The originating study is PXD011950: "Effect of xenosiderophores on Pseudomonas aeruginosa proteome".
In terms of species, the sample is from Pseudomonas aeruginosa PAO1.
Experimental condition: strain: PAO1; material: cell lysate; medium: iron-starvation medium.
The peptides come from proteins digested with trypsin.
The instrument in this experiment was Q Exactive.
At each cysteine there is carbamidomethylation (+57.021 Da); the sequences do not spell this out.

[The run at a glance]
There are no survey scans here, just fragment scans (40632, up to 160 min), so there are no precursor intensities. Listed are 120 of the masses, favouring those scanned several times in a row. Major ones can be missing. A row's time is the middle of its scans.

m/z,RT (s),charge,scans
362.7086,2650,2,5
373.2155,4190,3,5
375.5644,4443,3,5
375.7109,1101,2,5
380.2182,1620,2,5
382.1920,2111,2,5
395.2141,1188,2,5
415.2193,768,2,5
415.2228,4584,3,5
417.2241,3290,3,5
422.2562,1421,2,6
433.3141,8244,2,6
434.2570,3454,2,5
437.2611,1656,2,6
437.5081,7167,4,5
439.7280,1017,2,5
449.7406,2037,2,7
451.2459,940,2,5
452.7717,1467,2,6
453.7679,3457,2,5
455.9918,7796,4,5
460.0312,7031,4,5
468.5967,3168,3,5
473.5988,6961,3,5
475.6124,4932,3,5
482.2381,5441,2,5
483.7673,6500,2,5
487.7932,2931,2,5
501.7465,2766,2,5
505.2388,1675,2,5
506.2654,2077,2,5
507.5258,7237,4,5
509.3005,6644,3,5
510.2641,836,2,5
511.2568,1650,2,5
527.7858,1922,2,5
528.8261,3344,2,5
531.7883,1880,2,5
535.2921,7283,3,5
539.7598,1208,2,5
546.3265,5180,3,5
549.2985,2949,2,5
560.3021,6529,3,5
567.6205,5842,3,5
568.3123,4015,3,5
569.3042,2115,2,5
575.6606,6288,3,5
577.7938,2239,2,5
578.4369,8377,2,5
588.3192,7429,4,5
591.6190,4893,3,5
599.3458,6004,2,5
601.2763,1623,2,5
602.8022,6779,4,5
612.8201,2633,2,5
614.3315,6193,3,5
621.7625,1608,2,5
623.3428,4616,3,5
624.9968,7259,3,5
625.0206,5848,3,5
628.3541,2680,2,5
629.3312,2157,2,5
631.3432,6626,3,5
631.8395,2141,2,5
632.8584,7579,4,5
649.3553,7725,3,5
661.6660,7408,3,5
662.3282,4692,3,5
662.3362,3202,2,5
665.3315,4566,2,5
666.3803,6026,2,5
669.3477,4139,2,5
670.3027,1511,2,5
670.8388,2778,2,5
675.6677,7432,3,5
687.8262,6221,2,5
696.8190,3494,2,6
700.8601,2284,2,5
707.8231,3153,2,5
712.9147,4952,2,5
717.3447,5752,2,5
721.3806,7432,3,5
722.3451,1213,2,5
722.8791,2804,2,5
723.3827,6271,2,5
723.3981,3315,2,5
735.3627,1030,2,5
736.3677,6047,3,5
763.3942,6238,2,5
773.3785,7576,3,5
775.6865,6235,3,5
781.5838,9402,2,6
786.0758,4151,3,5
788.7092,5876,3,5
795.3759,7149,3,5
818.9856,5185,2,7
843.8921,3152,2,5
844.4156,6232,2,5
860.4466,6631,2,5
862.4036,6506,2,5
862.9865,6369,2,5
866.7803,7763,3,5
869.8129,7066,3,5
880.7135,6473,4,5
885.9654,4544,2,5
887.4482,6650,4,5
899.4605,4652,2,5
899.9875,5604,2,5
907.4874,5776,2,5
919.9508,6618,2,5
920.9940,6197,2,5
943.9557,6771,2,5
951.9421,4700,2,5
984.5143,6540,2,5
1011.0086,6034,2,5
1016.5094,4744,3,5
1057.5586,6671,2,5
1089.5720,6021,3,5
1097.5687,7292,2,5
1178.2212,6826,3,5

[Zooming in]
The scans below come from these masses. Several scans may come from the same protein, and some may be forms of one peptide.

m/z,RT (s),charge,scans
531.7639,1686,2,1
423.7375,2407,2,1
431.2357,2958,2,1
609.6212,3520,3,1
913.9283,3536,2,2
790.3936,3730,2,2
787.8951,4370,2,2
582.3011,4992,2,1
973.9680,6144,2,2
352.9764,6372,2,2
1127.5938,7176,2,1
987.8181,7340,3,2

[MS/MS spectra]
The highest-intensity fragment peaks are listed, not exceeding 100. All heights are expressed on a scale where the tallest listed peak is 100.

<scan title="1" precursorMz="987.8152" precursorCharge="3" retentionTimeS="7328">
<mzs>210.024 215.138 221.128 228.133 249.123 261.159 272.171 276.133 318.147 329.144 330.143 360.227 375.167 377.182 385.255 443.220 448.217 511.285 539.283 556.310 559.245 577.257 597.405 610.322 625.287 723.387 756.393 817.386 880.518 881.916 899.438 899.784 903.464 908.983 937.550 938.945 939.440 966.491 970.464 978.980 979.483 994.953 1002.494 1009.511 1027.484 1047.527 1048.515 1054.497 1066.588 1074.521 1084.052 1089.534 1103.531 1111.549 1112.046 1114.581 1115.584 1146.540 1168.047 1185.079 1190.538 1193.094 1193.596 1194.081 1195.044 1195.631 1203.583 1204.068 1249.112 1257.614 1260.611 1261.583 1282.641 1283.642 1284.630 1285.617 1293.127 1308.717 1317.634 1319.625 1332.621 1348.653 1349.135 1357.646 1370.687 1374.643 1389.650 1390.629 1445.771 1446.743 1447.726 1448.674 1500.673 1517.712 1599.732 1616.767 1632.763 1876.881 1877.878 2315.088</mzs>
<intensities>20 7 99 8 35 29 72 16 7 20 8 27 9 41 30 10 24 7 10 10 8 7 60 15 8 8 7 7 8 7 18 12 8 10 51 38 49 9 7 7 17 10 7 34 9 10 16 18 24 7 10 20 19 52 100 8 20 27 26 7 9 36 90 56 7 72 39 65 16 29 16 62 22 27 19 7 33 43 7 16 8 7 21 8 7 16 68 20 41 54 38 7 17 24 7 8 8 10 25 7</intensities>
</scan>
Sequence: TFQAEYGFSDEQLHIEEGPADVLIPR (very strong)
Protein: UspA domain-containing protein (PA1789, Q9I2V3)
Annotation: a2 at 221.128, b2 at 249.123, y2 at 272.171, internal QAE at 329.144, b3 at 377.182, y3 at 385.255, b4 at 448.217, b5-H2O at 559.245, b5 at 577.257, y5 at 597.405, y13^2 at 723.387, y8 at 880.518, y9 at 937.550, y18^2 at 1009.511, y10 at 1066.588, y19-NH3^2 at 1074.521, y20^2 at 1111.549, y20^2+i at 1112.046, y21^2 at 1193.094, y21^2+i at 1193.596, y11 at 1195.631, y22-NH3^2 at 1249.112, y22^2 at 1257.614, y23-NH3^2 at 1284.630, y23^2 at 1293.127, y12 at 1308.717, y24-NH3^2 at 1348.653, y13 at 1445.771

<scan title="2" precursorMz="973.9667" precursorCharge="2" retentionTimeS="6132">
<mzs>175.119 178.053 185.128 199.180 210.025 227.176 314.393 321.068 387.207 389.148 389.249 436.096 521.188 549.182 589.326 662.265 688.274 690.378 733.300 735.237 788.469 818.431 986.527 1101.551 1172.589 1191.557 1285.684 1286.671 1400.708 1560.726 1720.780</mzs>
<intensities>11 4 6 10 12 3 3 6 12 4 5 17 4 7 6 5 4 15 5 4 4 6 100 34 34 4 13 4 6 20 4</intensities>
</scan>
Sequence: LLCCDLADPAQTAETLR (very strong)
Protein: Probable short-chain dehydrogenase (PA4162, Q9HWL9)
Annotation: y1 at 175.119, internal LA at 185.128, a2 at 199.180, b2 at 227.176, internal CC at 321.068, b3 at 387.207, internal CDL at 389.148, y3 at 389.249, internal CCD at 436.096, internal LCCD at 549.182, y5 at 589.326, b5 at 662.265, y6 at 690.378, y7 at 818.431, y9 at 986.527, y10 at 1101.551, y11 at 1172.589, y12 at 1285.684, y13 at 1400.708, y14 at 1560.726, y15 at 1720.780

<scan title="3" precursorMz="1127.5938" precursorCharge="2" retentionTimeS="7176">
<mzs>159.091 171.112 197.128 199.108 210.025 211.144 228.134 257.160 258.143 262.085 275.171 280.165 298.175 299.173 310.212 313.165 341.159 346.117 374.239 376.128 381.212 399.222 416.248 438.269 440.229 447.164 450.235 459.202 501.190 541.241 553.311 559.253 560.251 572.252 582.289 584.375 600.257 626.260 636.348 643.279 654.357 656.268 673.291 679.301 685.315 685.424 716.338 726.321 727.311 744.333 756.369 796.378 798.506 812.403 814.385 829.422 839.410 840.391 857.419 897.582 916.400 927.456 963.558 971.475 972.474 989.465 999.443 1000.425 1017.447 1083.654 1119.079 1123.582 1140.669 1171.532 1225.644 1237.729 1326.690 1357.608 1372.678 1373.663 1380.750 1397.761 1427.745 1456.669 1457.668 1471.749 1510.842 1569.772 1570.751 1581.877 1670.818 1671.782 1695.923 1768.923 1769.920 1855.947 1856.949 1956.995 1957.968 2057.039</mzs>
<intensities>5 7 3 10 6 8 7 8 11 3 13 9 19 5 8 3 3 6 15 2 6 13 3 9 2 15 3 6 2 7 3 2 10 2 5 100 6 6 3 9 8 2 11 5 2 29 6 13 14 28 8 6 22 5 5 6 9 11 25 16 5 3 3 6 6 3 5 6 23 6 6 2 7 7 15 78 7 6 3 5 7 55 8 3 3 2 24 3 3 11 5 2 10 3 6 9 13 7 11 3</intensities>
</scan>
Sequence: TPVTCNAICPGWVLTPLVQK (very strong)
Protein: 3-hydroxybutyrate dehydrogenase (bdhA, Q9I2A6)
Annotation: immonium W at 159.091, a2 at 171.112, internal PV at 197.128, b2 at 199.108, internal PL at 211.144, internal VQ at 228.134, y2-H2O at 257.160, y2-NH3 at 258.143, internal TC at 262.085, y2 at 275.171, b3-H2O at 280.165, b3 at 298.175, internal NAI at 299.173, internal PLV at 310.212, internal PGW at 341.159, internal CNA at 346.117, y3 at 374.239, internal TCN at 376.128, b4-H2O at 381.212, b4 at 399.222, internal PLVQ at 438.269, internal PGWV at 440.229, internal TCNA at 447.164, internal CNAI at 459.202, internal CPGW at 501.190, b5-H2O at 541.241, internal PGWVL at 553.311, b5 at 559.253, internal PVTCN at 572.252, y5 at 584.375, internal PGWVLT at 654.357, b6-NH3 at 656.268, b6 at 673.291, y6 at 685.424, a7 at 716.338, b7-H2O at 726.321, b7-NH3 at 727.311, b7 at 744.333, y7 at 798.506, a8 at 829.422, b8-H2O at 839.410, b8-NH3 at 840.391, b8 at 857.419, y8 at 897.582, b9-H2O at 999.443, b9-NH3 at 1000.425, b9 at 1017.447, y9 at 1083.654, p-NH3^2 at 1119.079, y10 at 1140.669, y11 at 1237.729, b12 at 1357.608, y12 at 1397.761, b13 at 1456.669, b13+i at 1457.668, y13 at 1510.842, y14 at 1581.877, y15 at 1695.923, y16 at 1855.947, y16+i at 1856.949, y17 at 1956.995

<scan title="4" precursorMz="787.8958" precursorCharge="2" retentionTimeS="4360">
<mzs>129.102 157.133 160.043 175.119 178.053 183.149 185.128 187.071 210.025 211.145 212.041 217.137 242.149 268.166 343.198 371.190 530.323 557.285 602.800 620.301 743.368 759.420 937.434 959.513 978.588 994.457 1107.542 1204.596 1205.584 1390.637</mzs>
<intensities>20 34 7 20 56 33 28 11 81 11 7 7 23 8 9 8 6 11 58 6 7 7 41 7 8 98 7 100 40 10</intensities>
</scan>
Sequence: AIGEPIGPGYTTENR (very strong)
Protein: DUF3168 domain-containing protein (DT376_10185, A0A367MCL5)
Annotation: a2 at 157.133, y1 at 175.119, internal PI-CO at 183.149, b2 at 185.128, internal GE at 187.071, internal PI at 211.145, b3 at 242.149, internal PIG at 268.166, a4 at 343.198, b4 at 371.190, y11^2 at 602.800, y5 at 620.301, y14-H2O^2 at 743.368, y8 at 937.434, y9 at 994.457, y10 at 1107.542, y11 at 1204.596

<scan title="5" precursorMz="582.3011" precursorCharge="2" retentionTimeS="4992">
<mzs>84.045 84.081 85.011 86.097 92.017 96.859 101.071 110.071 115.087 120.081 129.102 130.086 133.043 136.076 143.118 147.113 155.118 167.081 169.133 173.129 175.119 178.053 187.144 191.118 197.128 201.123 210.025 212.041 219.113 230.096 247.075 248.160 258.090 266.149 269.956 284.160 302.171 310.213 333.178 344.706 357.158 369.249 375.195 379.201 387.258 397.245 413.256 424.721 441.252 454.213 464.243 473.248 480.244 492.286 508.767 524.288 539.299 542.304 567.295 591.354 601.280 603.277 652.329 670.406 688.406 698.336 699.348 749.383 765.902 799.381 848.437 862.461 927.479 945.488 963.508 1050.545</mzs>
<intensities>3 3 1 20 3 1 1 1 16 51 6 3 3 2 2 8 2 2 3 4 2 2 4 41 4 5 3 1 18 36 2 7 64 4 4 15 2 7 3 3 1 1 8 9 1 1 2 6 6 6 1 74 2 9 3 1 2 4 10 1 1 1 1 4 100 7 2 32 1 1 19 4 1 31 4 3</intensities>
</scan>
Sequence: FAPCPVLMTK (very strong)
Protein: UspA domain-containing protein (PA1789, Q9I2V3)
Annotation: immonium K-NH3 at 84.081, immonium L/I at 86.097, immonium F at 120.081, y1-H2O at 129.102, y1-NH3 at 130.086, immonium C(cam) at 133.043, y1 at 147.113, internal PV-CO at 169.133, a2 at 191.118, internal PV at 197.128, b2 at 219.113, internal PC-CO at 230.096, y2 at 248.160, internal PC at 258.090, internal PVL at 310.213, y6^2 at 344.706, internal CPV at 357.158, y3 at 379.201, y7^2 at 424.721, internal PVLM at 441.252, internal PCPV at 454.213, y8-H2O^2 at 464.243, y8^2 at 473.248, y4 at 492.286, y9^2 at 508.767, internal PVLMT at 542.304, internal PCPVL at 567.295, y5 at 591.354, y6 at 688.406, internal PCPVLM at 698.336, y7 at 848.437, y8-H2O at 927.479, y8 at 945.488

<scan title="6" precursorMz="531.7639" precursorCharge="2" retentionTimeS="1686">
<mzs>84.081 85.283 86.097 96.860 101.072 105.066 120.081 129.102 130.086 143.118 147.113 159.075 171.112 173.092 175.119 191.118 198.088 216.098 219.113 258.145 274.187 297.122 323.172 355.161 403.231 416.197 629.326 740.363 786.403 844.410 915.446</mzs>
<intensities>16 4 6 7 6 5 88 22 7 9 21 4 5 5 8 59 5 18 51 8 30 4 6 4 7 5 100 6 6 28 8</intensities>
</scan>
Sequence: FASQPEQQK (very strong)
Protein: Probable binding protein component of ABC transporter (PA0602, Q9I5T6)
Annotation: immonium K-NH3 at 84.081, immonium Q at 101.072, immonium F at 120.081, y1-H2O at 129.102, y1-NH3 at 130.086, y1 at 147.113, internal AS at 159.075, a2 at 191.118, internal SQ-H2O at 198.088, internal SQ at 216.098, b2 at 219.113, y2-NH3 at 258.145, internal QPE at 355.161, y3 at 403.231, b4-H2O at 416.197, y5 at 629.326, y6-NH3 at 740.363, y7 at 844.410, y8 at 915.446

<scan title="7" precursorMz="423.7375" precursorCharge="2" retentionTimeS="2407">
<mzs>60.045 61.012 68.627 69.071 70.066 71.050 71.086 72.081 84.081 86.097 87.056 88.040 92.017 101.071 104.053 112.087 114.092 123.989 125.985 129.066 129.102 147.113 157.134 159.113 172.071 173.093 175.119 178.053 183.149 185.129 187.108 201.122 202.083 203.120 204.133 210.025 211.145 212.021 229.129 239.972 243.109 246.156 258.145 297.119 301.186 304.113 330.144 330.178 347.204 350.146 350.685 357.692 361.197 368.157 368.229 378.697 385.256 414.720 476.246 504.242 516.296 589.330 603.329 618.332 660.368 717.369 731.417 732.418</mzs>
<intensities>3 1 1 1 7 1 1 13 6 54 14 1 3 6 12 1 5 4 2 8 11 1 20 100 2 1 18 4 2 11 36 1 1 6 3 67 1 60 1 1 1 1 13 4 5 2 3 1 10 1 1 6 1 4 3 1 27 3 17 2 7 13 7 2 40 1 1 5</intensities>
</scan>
Sequence: SVALETAR (very strong)
Protein: 3-hydroxybutyrate dehydrogenase (bdhA, Q9I2A6)
Annotation: a1 at 60.045, immonium V at 72.081, immonium L/I at 86.097, immonium R-NH3 at 112.087, internal AL-CO at 157.134, a2 at 159.113, internal TA at 173.093, y1 at 175.119, internal AL at 185.129, b2 at 187.108, y2-NH3 at 229.129, y2 at 246.156, b3 at 258.145, y3-NH3 at 330.178, y3 at 347.204, y4 at 476.246, y5 at 589.330, y6 at 660.368

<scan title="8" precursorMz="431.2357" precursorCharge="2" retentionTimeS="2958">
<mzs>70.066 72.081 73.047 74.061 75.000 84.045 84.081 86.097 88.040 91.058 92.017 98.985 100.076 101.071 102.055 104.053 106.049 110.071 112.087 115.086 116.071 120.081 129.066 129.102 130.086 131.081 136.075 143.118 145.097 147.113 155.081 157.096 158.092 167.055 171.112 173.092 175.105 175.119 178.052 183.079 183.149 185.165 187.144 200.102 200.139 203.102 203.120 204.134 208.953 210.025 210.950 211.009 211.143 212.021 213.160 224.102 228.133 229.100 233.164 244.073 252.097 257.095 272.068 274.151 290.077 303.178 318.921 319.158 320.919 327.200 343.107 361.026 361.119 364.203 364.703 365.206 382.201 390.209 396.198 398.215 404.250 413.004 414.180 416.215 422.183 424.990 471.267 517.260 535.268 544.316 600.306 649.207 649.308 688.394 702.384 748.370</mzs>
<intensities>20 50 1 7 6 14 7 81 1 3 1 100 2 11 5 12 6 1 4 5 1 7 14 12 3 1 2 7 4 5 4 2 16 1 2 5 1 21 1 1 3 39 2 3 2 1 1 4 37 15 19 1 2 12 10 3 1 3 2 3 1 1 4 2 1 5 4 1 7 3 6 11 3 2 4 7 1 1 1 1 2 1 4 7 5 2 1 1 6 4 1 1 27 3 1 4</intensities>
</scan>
Sequence: IVNLCSR (very strong)
Protein: Probable short-chain dehydrogenase (PA4162, Q9HWL9)
Annotation: immonium V at 72.081, immonium L/I at 86.097, immonium R-NH3 at 112.087, y1-NH3 at 158.092, y1 at 175.119, a2 at 185.165, b2 at 213.160, b3 at 327.200, y3 at 422.183, y4-H2O at 517.260, y4 at 535.268, b5 at 600.306, y5 at 649.308, y6 at 748.370

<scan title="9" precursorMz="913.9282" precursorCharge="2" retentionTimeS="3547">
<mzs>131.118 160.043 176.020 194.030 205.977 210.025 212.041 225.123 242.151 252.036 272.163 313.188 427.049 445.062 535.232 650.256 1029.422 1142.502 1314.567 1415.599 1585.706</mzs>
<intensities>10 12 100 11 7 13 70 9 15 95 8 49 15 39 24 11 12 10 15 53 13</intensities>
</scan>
Sequence: LQAVTGDLNQHDCAER (very strong)
Protein: Probable dehydrogenase (PA4079, Q9HWU9)
Annotation: b2-NH3 at 225.123, b2 at 242.151, internal AVT at 272.163, b3 at 313.188, y4 at 535.232, y5 at 650.256, y8 at 1029.422, y9 at 1142.502, y12 at 1415.599, y14 at 1585.706

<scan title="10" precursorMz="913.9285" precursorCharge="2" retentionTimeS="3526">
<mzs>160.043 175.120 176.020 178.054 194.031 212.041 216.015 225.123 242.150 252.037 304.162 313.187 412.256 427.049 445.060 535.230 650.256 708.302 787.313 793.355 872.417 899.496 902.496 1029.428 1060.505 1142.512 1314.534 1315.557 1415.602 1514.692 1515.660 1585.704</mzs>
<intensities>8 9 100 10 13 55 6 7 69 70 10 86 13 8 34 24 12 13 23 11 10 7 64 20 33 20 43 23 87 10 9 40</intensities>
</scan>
The same precursor as scan 9 and at about the same time. Recurring here: that scan's b2, b3, y4, y5, y9, y12 and y14.
Sequence: LQAVTGDLNQHDCAER (very strong)
Protein: Probable dehydrogenase (PA4079, Q9HWU9)
Annotation: y1 at 175.120, b2-NH3 at 225.123, b2 at 242.150, y2 at 304.162, b3 at 313.187, b4 at 412.256, y4 at 535.230, y5 at 650.256, y12^2 at 708.302, y6 at 787.313, y14^2 at 793.355, y9 at 1142.512, y12 at 1415.602, y14 at 1585.704

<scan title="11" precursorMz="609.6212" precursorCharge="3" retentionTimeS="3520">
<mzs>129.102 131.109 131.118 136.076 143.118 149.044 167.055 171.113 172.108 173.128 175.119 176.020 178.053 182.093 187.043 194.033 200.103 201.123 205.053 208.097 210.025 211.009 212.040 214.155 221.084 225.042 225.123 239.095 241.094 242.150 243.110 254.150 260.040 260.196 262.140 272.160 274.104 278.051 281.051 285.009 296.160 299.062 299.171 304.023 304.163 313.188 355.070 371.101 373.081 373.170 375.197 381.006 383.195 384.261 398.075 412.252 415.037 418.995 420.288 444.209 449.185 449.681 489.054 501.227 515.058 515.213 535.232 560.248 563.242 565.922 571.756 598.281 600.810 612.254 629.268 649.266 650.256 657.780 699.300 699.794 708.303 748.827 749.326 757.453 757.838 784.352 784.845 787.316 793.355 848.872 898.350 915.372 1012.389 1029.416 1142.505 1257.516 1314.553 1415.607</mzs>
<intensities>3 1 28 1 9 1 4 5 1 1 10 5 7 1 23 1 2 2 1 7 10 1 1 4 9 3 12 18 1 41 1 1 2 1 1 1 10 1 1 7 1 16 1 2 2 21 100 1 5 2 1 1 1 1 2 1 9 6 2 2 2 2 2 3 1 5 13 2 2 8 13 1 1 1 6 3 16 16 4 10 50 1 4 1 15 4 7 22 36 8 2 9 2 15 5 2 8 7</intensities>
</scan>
Same neutral mass as scan 9, at another charge and at about the same time. The peaks in common include scan 9's b2, b3, y4, y5, y8, y9 and y12.
Sequence: LQAVTGDLNQHDCAER (very strong)
Protein: Probable dehydrogenase (PA4079, Q9HWU9)
Annotation: internal AV-CO at 143.118, internal AV at 171.113, internal QA-CO at 172.108, internal VT-CO at 173.128, y1 at 175.119, internal QA at 200.103, internal VT at 201.123, a2 at 214.155, b2-NH3 at 225.123, b2 at 242.150, internal NQ at 243.110, internal AVT-H2O at 254.150, internal AVT at 272.160, internal TGD at 274.104, b3-NH3 at 296.160, internal QAV at 299.171, y2 at 304.163, b3 at 313.188, internal VTGD at 373.170, y3 at 375.197, a4 at 384.261, b4 at 412.252, y7-H2O^2 at 449.185, y7-NH3^2 at 449.681, y8^2 at 515.213, y4 at 535.232, y9-NH3^2 at 563.242, y9^2 at 571.756, y10^2 at 629.268, y11-NH3^2 at 649.266, y5 at 650.256, y11^2 at 657.780, y12-H2O^2 at 699.300, y12-NH3^2 at 699.794, y12^2 at 708.303, y13-H2O^2 at 748.827, y13-NH3^2 at 749.326, y13^2 at 757.838, y14-H2O^2 at 784.352, y14-NH3^2 at 784.845, y6 at 787.316, y14^2 at 793.355, y15-NH3^2 at 848.872, y7-NH3 at 898.350, y7 at 915.372, y8-NH3 at 1012.389, y8 at 1029.416, y9 at 1142.505, y11 at 1314.553, y12 at 1415.607

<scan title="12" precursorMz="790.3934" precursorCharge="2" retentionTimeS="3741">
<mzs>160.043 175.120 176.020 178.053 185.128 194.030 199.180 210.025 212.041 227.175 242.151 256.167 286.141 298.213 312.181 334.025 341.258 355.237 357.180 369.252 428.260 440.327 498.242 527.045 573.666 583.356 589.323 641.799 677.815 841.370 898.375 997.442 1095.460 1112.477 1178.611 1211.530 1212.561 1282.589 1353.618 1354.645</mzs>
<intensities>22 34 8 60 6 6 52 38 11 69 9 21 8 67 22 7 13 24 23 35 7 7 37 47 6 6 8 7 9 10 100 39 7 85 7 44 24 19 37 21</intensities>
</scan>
Sequence: ILAAVDVGNNDGEHR (weak) / IIAAVDVGNNDGEHR (weak)
Protein: UspA domain-containing protein (PA1789, Q9I2V3)
Annotation for the first candidate: y1 at 175.120, internal LA at 185.128, a2 at 199.180, b2 at 227.175, internal AAV at 242.151, internal LAA at 256.167, internal AVD at 286.141, b3 at 298.213, y2 at 312.181, a4 at 341.258, internal LAAV at 355.237, internal AAVD at 357.180, b4 at 369.252, y4 at 498.242, b6 at 583.356, y12^2 at 641.799, y7 at 841.370, y8 at 898.375, y9 at 997.442, y10-NH3 at 1095.460, y10 at 1112.477, y11 at 1211.530, y12 at 1282.589, y13 at 1353.618

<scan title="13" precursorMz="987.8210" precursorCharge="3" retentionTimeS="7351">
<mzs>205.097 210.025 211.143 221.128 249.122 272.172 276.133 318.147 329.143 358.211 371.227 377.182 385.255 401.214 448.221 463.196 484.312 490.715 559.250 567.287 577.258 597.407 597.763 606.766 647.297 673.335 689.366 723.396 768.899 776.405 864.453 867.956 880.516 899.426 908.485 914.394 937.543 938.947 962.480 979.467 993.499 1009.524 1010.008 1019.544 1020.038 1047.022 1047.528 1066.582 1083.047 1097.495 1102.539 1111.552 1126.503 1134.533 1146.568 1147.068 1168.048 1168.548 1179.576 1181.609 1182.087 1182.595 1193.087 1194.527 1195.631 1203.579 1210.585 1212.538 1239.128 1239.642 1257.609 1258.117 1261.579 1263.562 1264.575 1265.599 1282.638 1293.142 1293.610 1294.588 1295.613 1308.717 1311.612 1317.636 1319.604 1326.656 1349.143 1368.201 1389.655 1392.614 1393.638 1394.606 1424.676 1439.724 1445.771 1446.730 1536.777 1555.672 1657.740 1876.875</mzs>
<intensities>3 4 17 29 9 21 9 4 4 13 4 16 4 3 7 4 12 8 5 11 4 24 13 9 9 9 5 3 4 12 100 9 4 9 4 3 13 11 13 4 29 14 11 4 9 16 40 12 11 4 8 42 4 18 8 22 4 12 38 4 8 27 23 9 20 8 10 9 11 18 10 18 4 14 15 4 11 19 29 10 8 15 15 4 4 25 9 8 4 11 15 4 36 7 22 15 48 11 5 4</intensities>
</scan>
Same precursor as scan 1 and at about the same time. Recurring here: that scan's y12, y13, y13^2, y18^2, y20^2, y21^2, y22^2 and y23^2.
Sequence: TFQAEYGFSDEQLHIEEGPADVLIPR (strong)
Protein: UspA domain-containing protein (PA1789, Q9I2V3)
Annotation: a2 at 221.128, b2 at 249.122, y2 at 272.172, internal QAE at 329.143, b3 at 377.182, y3 at 385.255, b4 at 448.221, b5-H2O at 559.250, b5 at 577.258, y5 at 597.407, y13^2 at 723.396, y8 at 880.516, y16^2 at 908.485, y9 at 937.543, y18^2 at 1009.524, y10 at 1066.582, y19^2 at 1083.047, y20-H2O^2 at 1102.539, y20^2 at 1111.552, y21^2 at 1193.087, y11 at 1195.631, y22^2 at 1257.609, y22^2+i at 1258.117, y23^2 at 1293.142, y12 at 1308.717, y13 at 1445.771
Looks chimeric with: VDPTVSHCTQSVLPIFWEPSIYQTR, charge 3, m/z 987.49; its peaks: y4 at 567.287, y7 at 864.453, y8 at 993.499, y9 at 1179.576, b13 at 1424.676, y11 at 1439.724, y12 at 1536.777

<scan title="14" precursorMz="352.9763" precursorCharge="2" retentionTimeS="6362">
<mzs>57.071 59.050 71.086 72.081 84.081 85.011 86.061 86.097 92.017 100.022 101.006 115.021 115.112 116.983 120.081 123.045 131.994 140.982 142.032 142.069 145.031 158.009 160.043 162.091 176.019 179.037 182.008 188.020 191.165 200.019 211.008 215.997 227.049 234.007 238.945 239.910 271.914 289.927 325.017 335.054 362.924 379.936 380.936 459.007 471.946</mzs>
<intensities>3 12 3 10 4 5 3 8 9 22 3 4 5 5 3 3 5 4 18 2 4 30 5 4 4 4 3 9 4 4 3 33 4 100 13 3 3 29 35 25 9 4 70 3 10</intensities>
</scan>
Sequence: no confident match

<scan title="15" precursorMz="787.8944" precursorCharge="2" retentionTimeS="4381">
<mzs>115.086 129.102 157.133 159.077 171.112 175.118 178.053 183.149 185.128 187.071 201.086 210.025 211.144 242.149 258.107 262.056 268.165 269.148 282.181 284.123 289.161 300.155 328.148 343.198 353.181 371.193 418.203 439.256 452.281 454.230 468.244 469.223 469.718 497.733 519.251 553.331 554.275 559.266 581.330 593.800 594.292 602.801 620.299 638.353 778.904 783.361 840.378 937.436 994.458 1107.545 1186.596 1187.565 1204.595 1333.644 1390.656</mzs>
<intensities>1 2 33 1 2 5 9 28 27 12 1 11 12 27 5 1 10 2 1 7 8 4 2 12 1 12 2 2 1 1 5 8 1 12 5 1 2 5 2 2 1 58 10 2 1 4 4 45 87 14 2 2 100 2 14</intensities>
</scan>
The same precursor as scan 4 and at about the same time. Shared peaks include that scan's b4, y1, y5, y8, y9, y10, y11 and y11^2.
Sequence: AIGEPIGPGYTTENR (very strong)
Protein: DUF3168 domain-containing protein (DT376_10185, A0A367MCL5)
Annotation: a2 at 157.133, internal GE-CO at 159.077, internal IG at 171.112, y1 at 175.118, internal PI-CO at 183.149, b2 at 185.128, internal GE at 187.071, internal PI at 211.144, b3 at 242.149, internal PIG at 268.165, internal GEP at 284.123, y2 at 289.161, internal IGE at 300.155, a4 at 343.198, b4-H2O at 353.181, b4 at 371.193, y3 at 418.203, b5 at 468.244, y8^2 at 469.223, y9^2 at 497.733, y4 at 519.251, a6 at 553.331, y10^2 at 554.275, b6 at 581.330, y11-H2O^2 at 593.800, y11-NH3^2 at 594.292, y11^2 at 602.801, y5 at 620.299, b7 at 638.353, y6 at 783.361, y7 at 840.378, y8 at 937.436, y9 at 994.458, y10 at 1107.545, y11-H2O at 1186.596, y11-NH3 at 1187.565, y11 at 1204.595, y12 at 1333.644, y13 at 1390.656

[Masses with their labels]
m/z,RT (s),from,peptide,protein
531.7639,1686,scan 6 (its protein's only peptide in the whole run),FASQPEQQK,Probable binding protein component of ABC transporter (Q9I5T6) (rests on one peptide)
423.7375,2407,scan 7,SVALETAR,bdhA
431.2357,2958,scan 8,IVNLCSR,Probable short-chain dehydrogenase (Q9HWL9)
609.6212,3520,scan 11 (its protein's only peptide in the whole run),LQAVTGDLNQHDCAER,Probable dehydrogenase (Q9HWU9) (rests on one peptide)
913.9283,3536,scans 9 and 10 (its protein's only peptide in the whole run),LQAVTGDLNQHDCAER,Probable dehydrogenase (Q9HWU9) (rests on one peptide)
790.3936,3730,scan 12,ILAAVDVGNNDGEHR (I or L uncertain),UspA domain-containing protein (Q9I2V3)
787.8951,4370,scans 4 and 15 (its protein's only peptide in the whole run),AIGEPIGPGYTTENR,DUF3168 domain-containing protein (A0A367MCL5) (rests on one peptide)
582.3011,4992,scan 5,FAPCPVLMTK,UspA domain-containing protein (Q9I2V3)
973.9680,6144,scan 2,LLCCDLADPAQTAETLR,Probable short-chain dehydrogenase (Q9HWL9)
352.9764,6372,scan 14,not assigned,-
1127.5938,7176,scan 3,TPVTCNAICPGWVLTPLVQK,bdhA
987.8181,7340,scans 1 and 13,TFQAEYGFSDEQLHIEEGPADVLIPR,UspA domain-containing protein (Q9I2V3)

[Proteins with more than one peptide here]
- Scans 1, 5, 12 and 13: 3 peptides of UspA domain-containing protein (PA1789, Q9I2V3). These scans cover residues 115-124, 134-148 and 203-228 of its 287 residues.
- Scans 2 and 8: 2 peptides of Probable short-chain dehydrogenase (PA4162, Q9HWL9). These scans cover residues 46-62 and 123-129 of its 238 residues.
- Scans 3 and 7: 2 peptides of 3-hydroxybutyrate dehydrogenase (bdhA, Q9I2A6). These scans cover residues 165-192 of its 256 residues.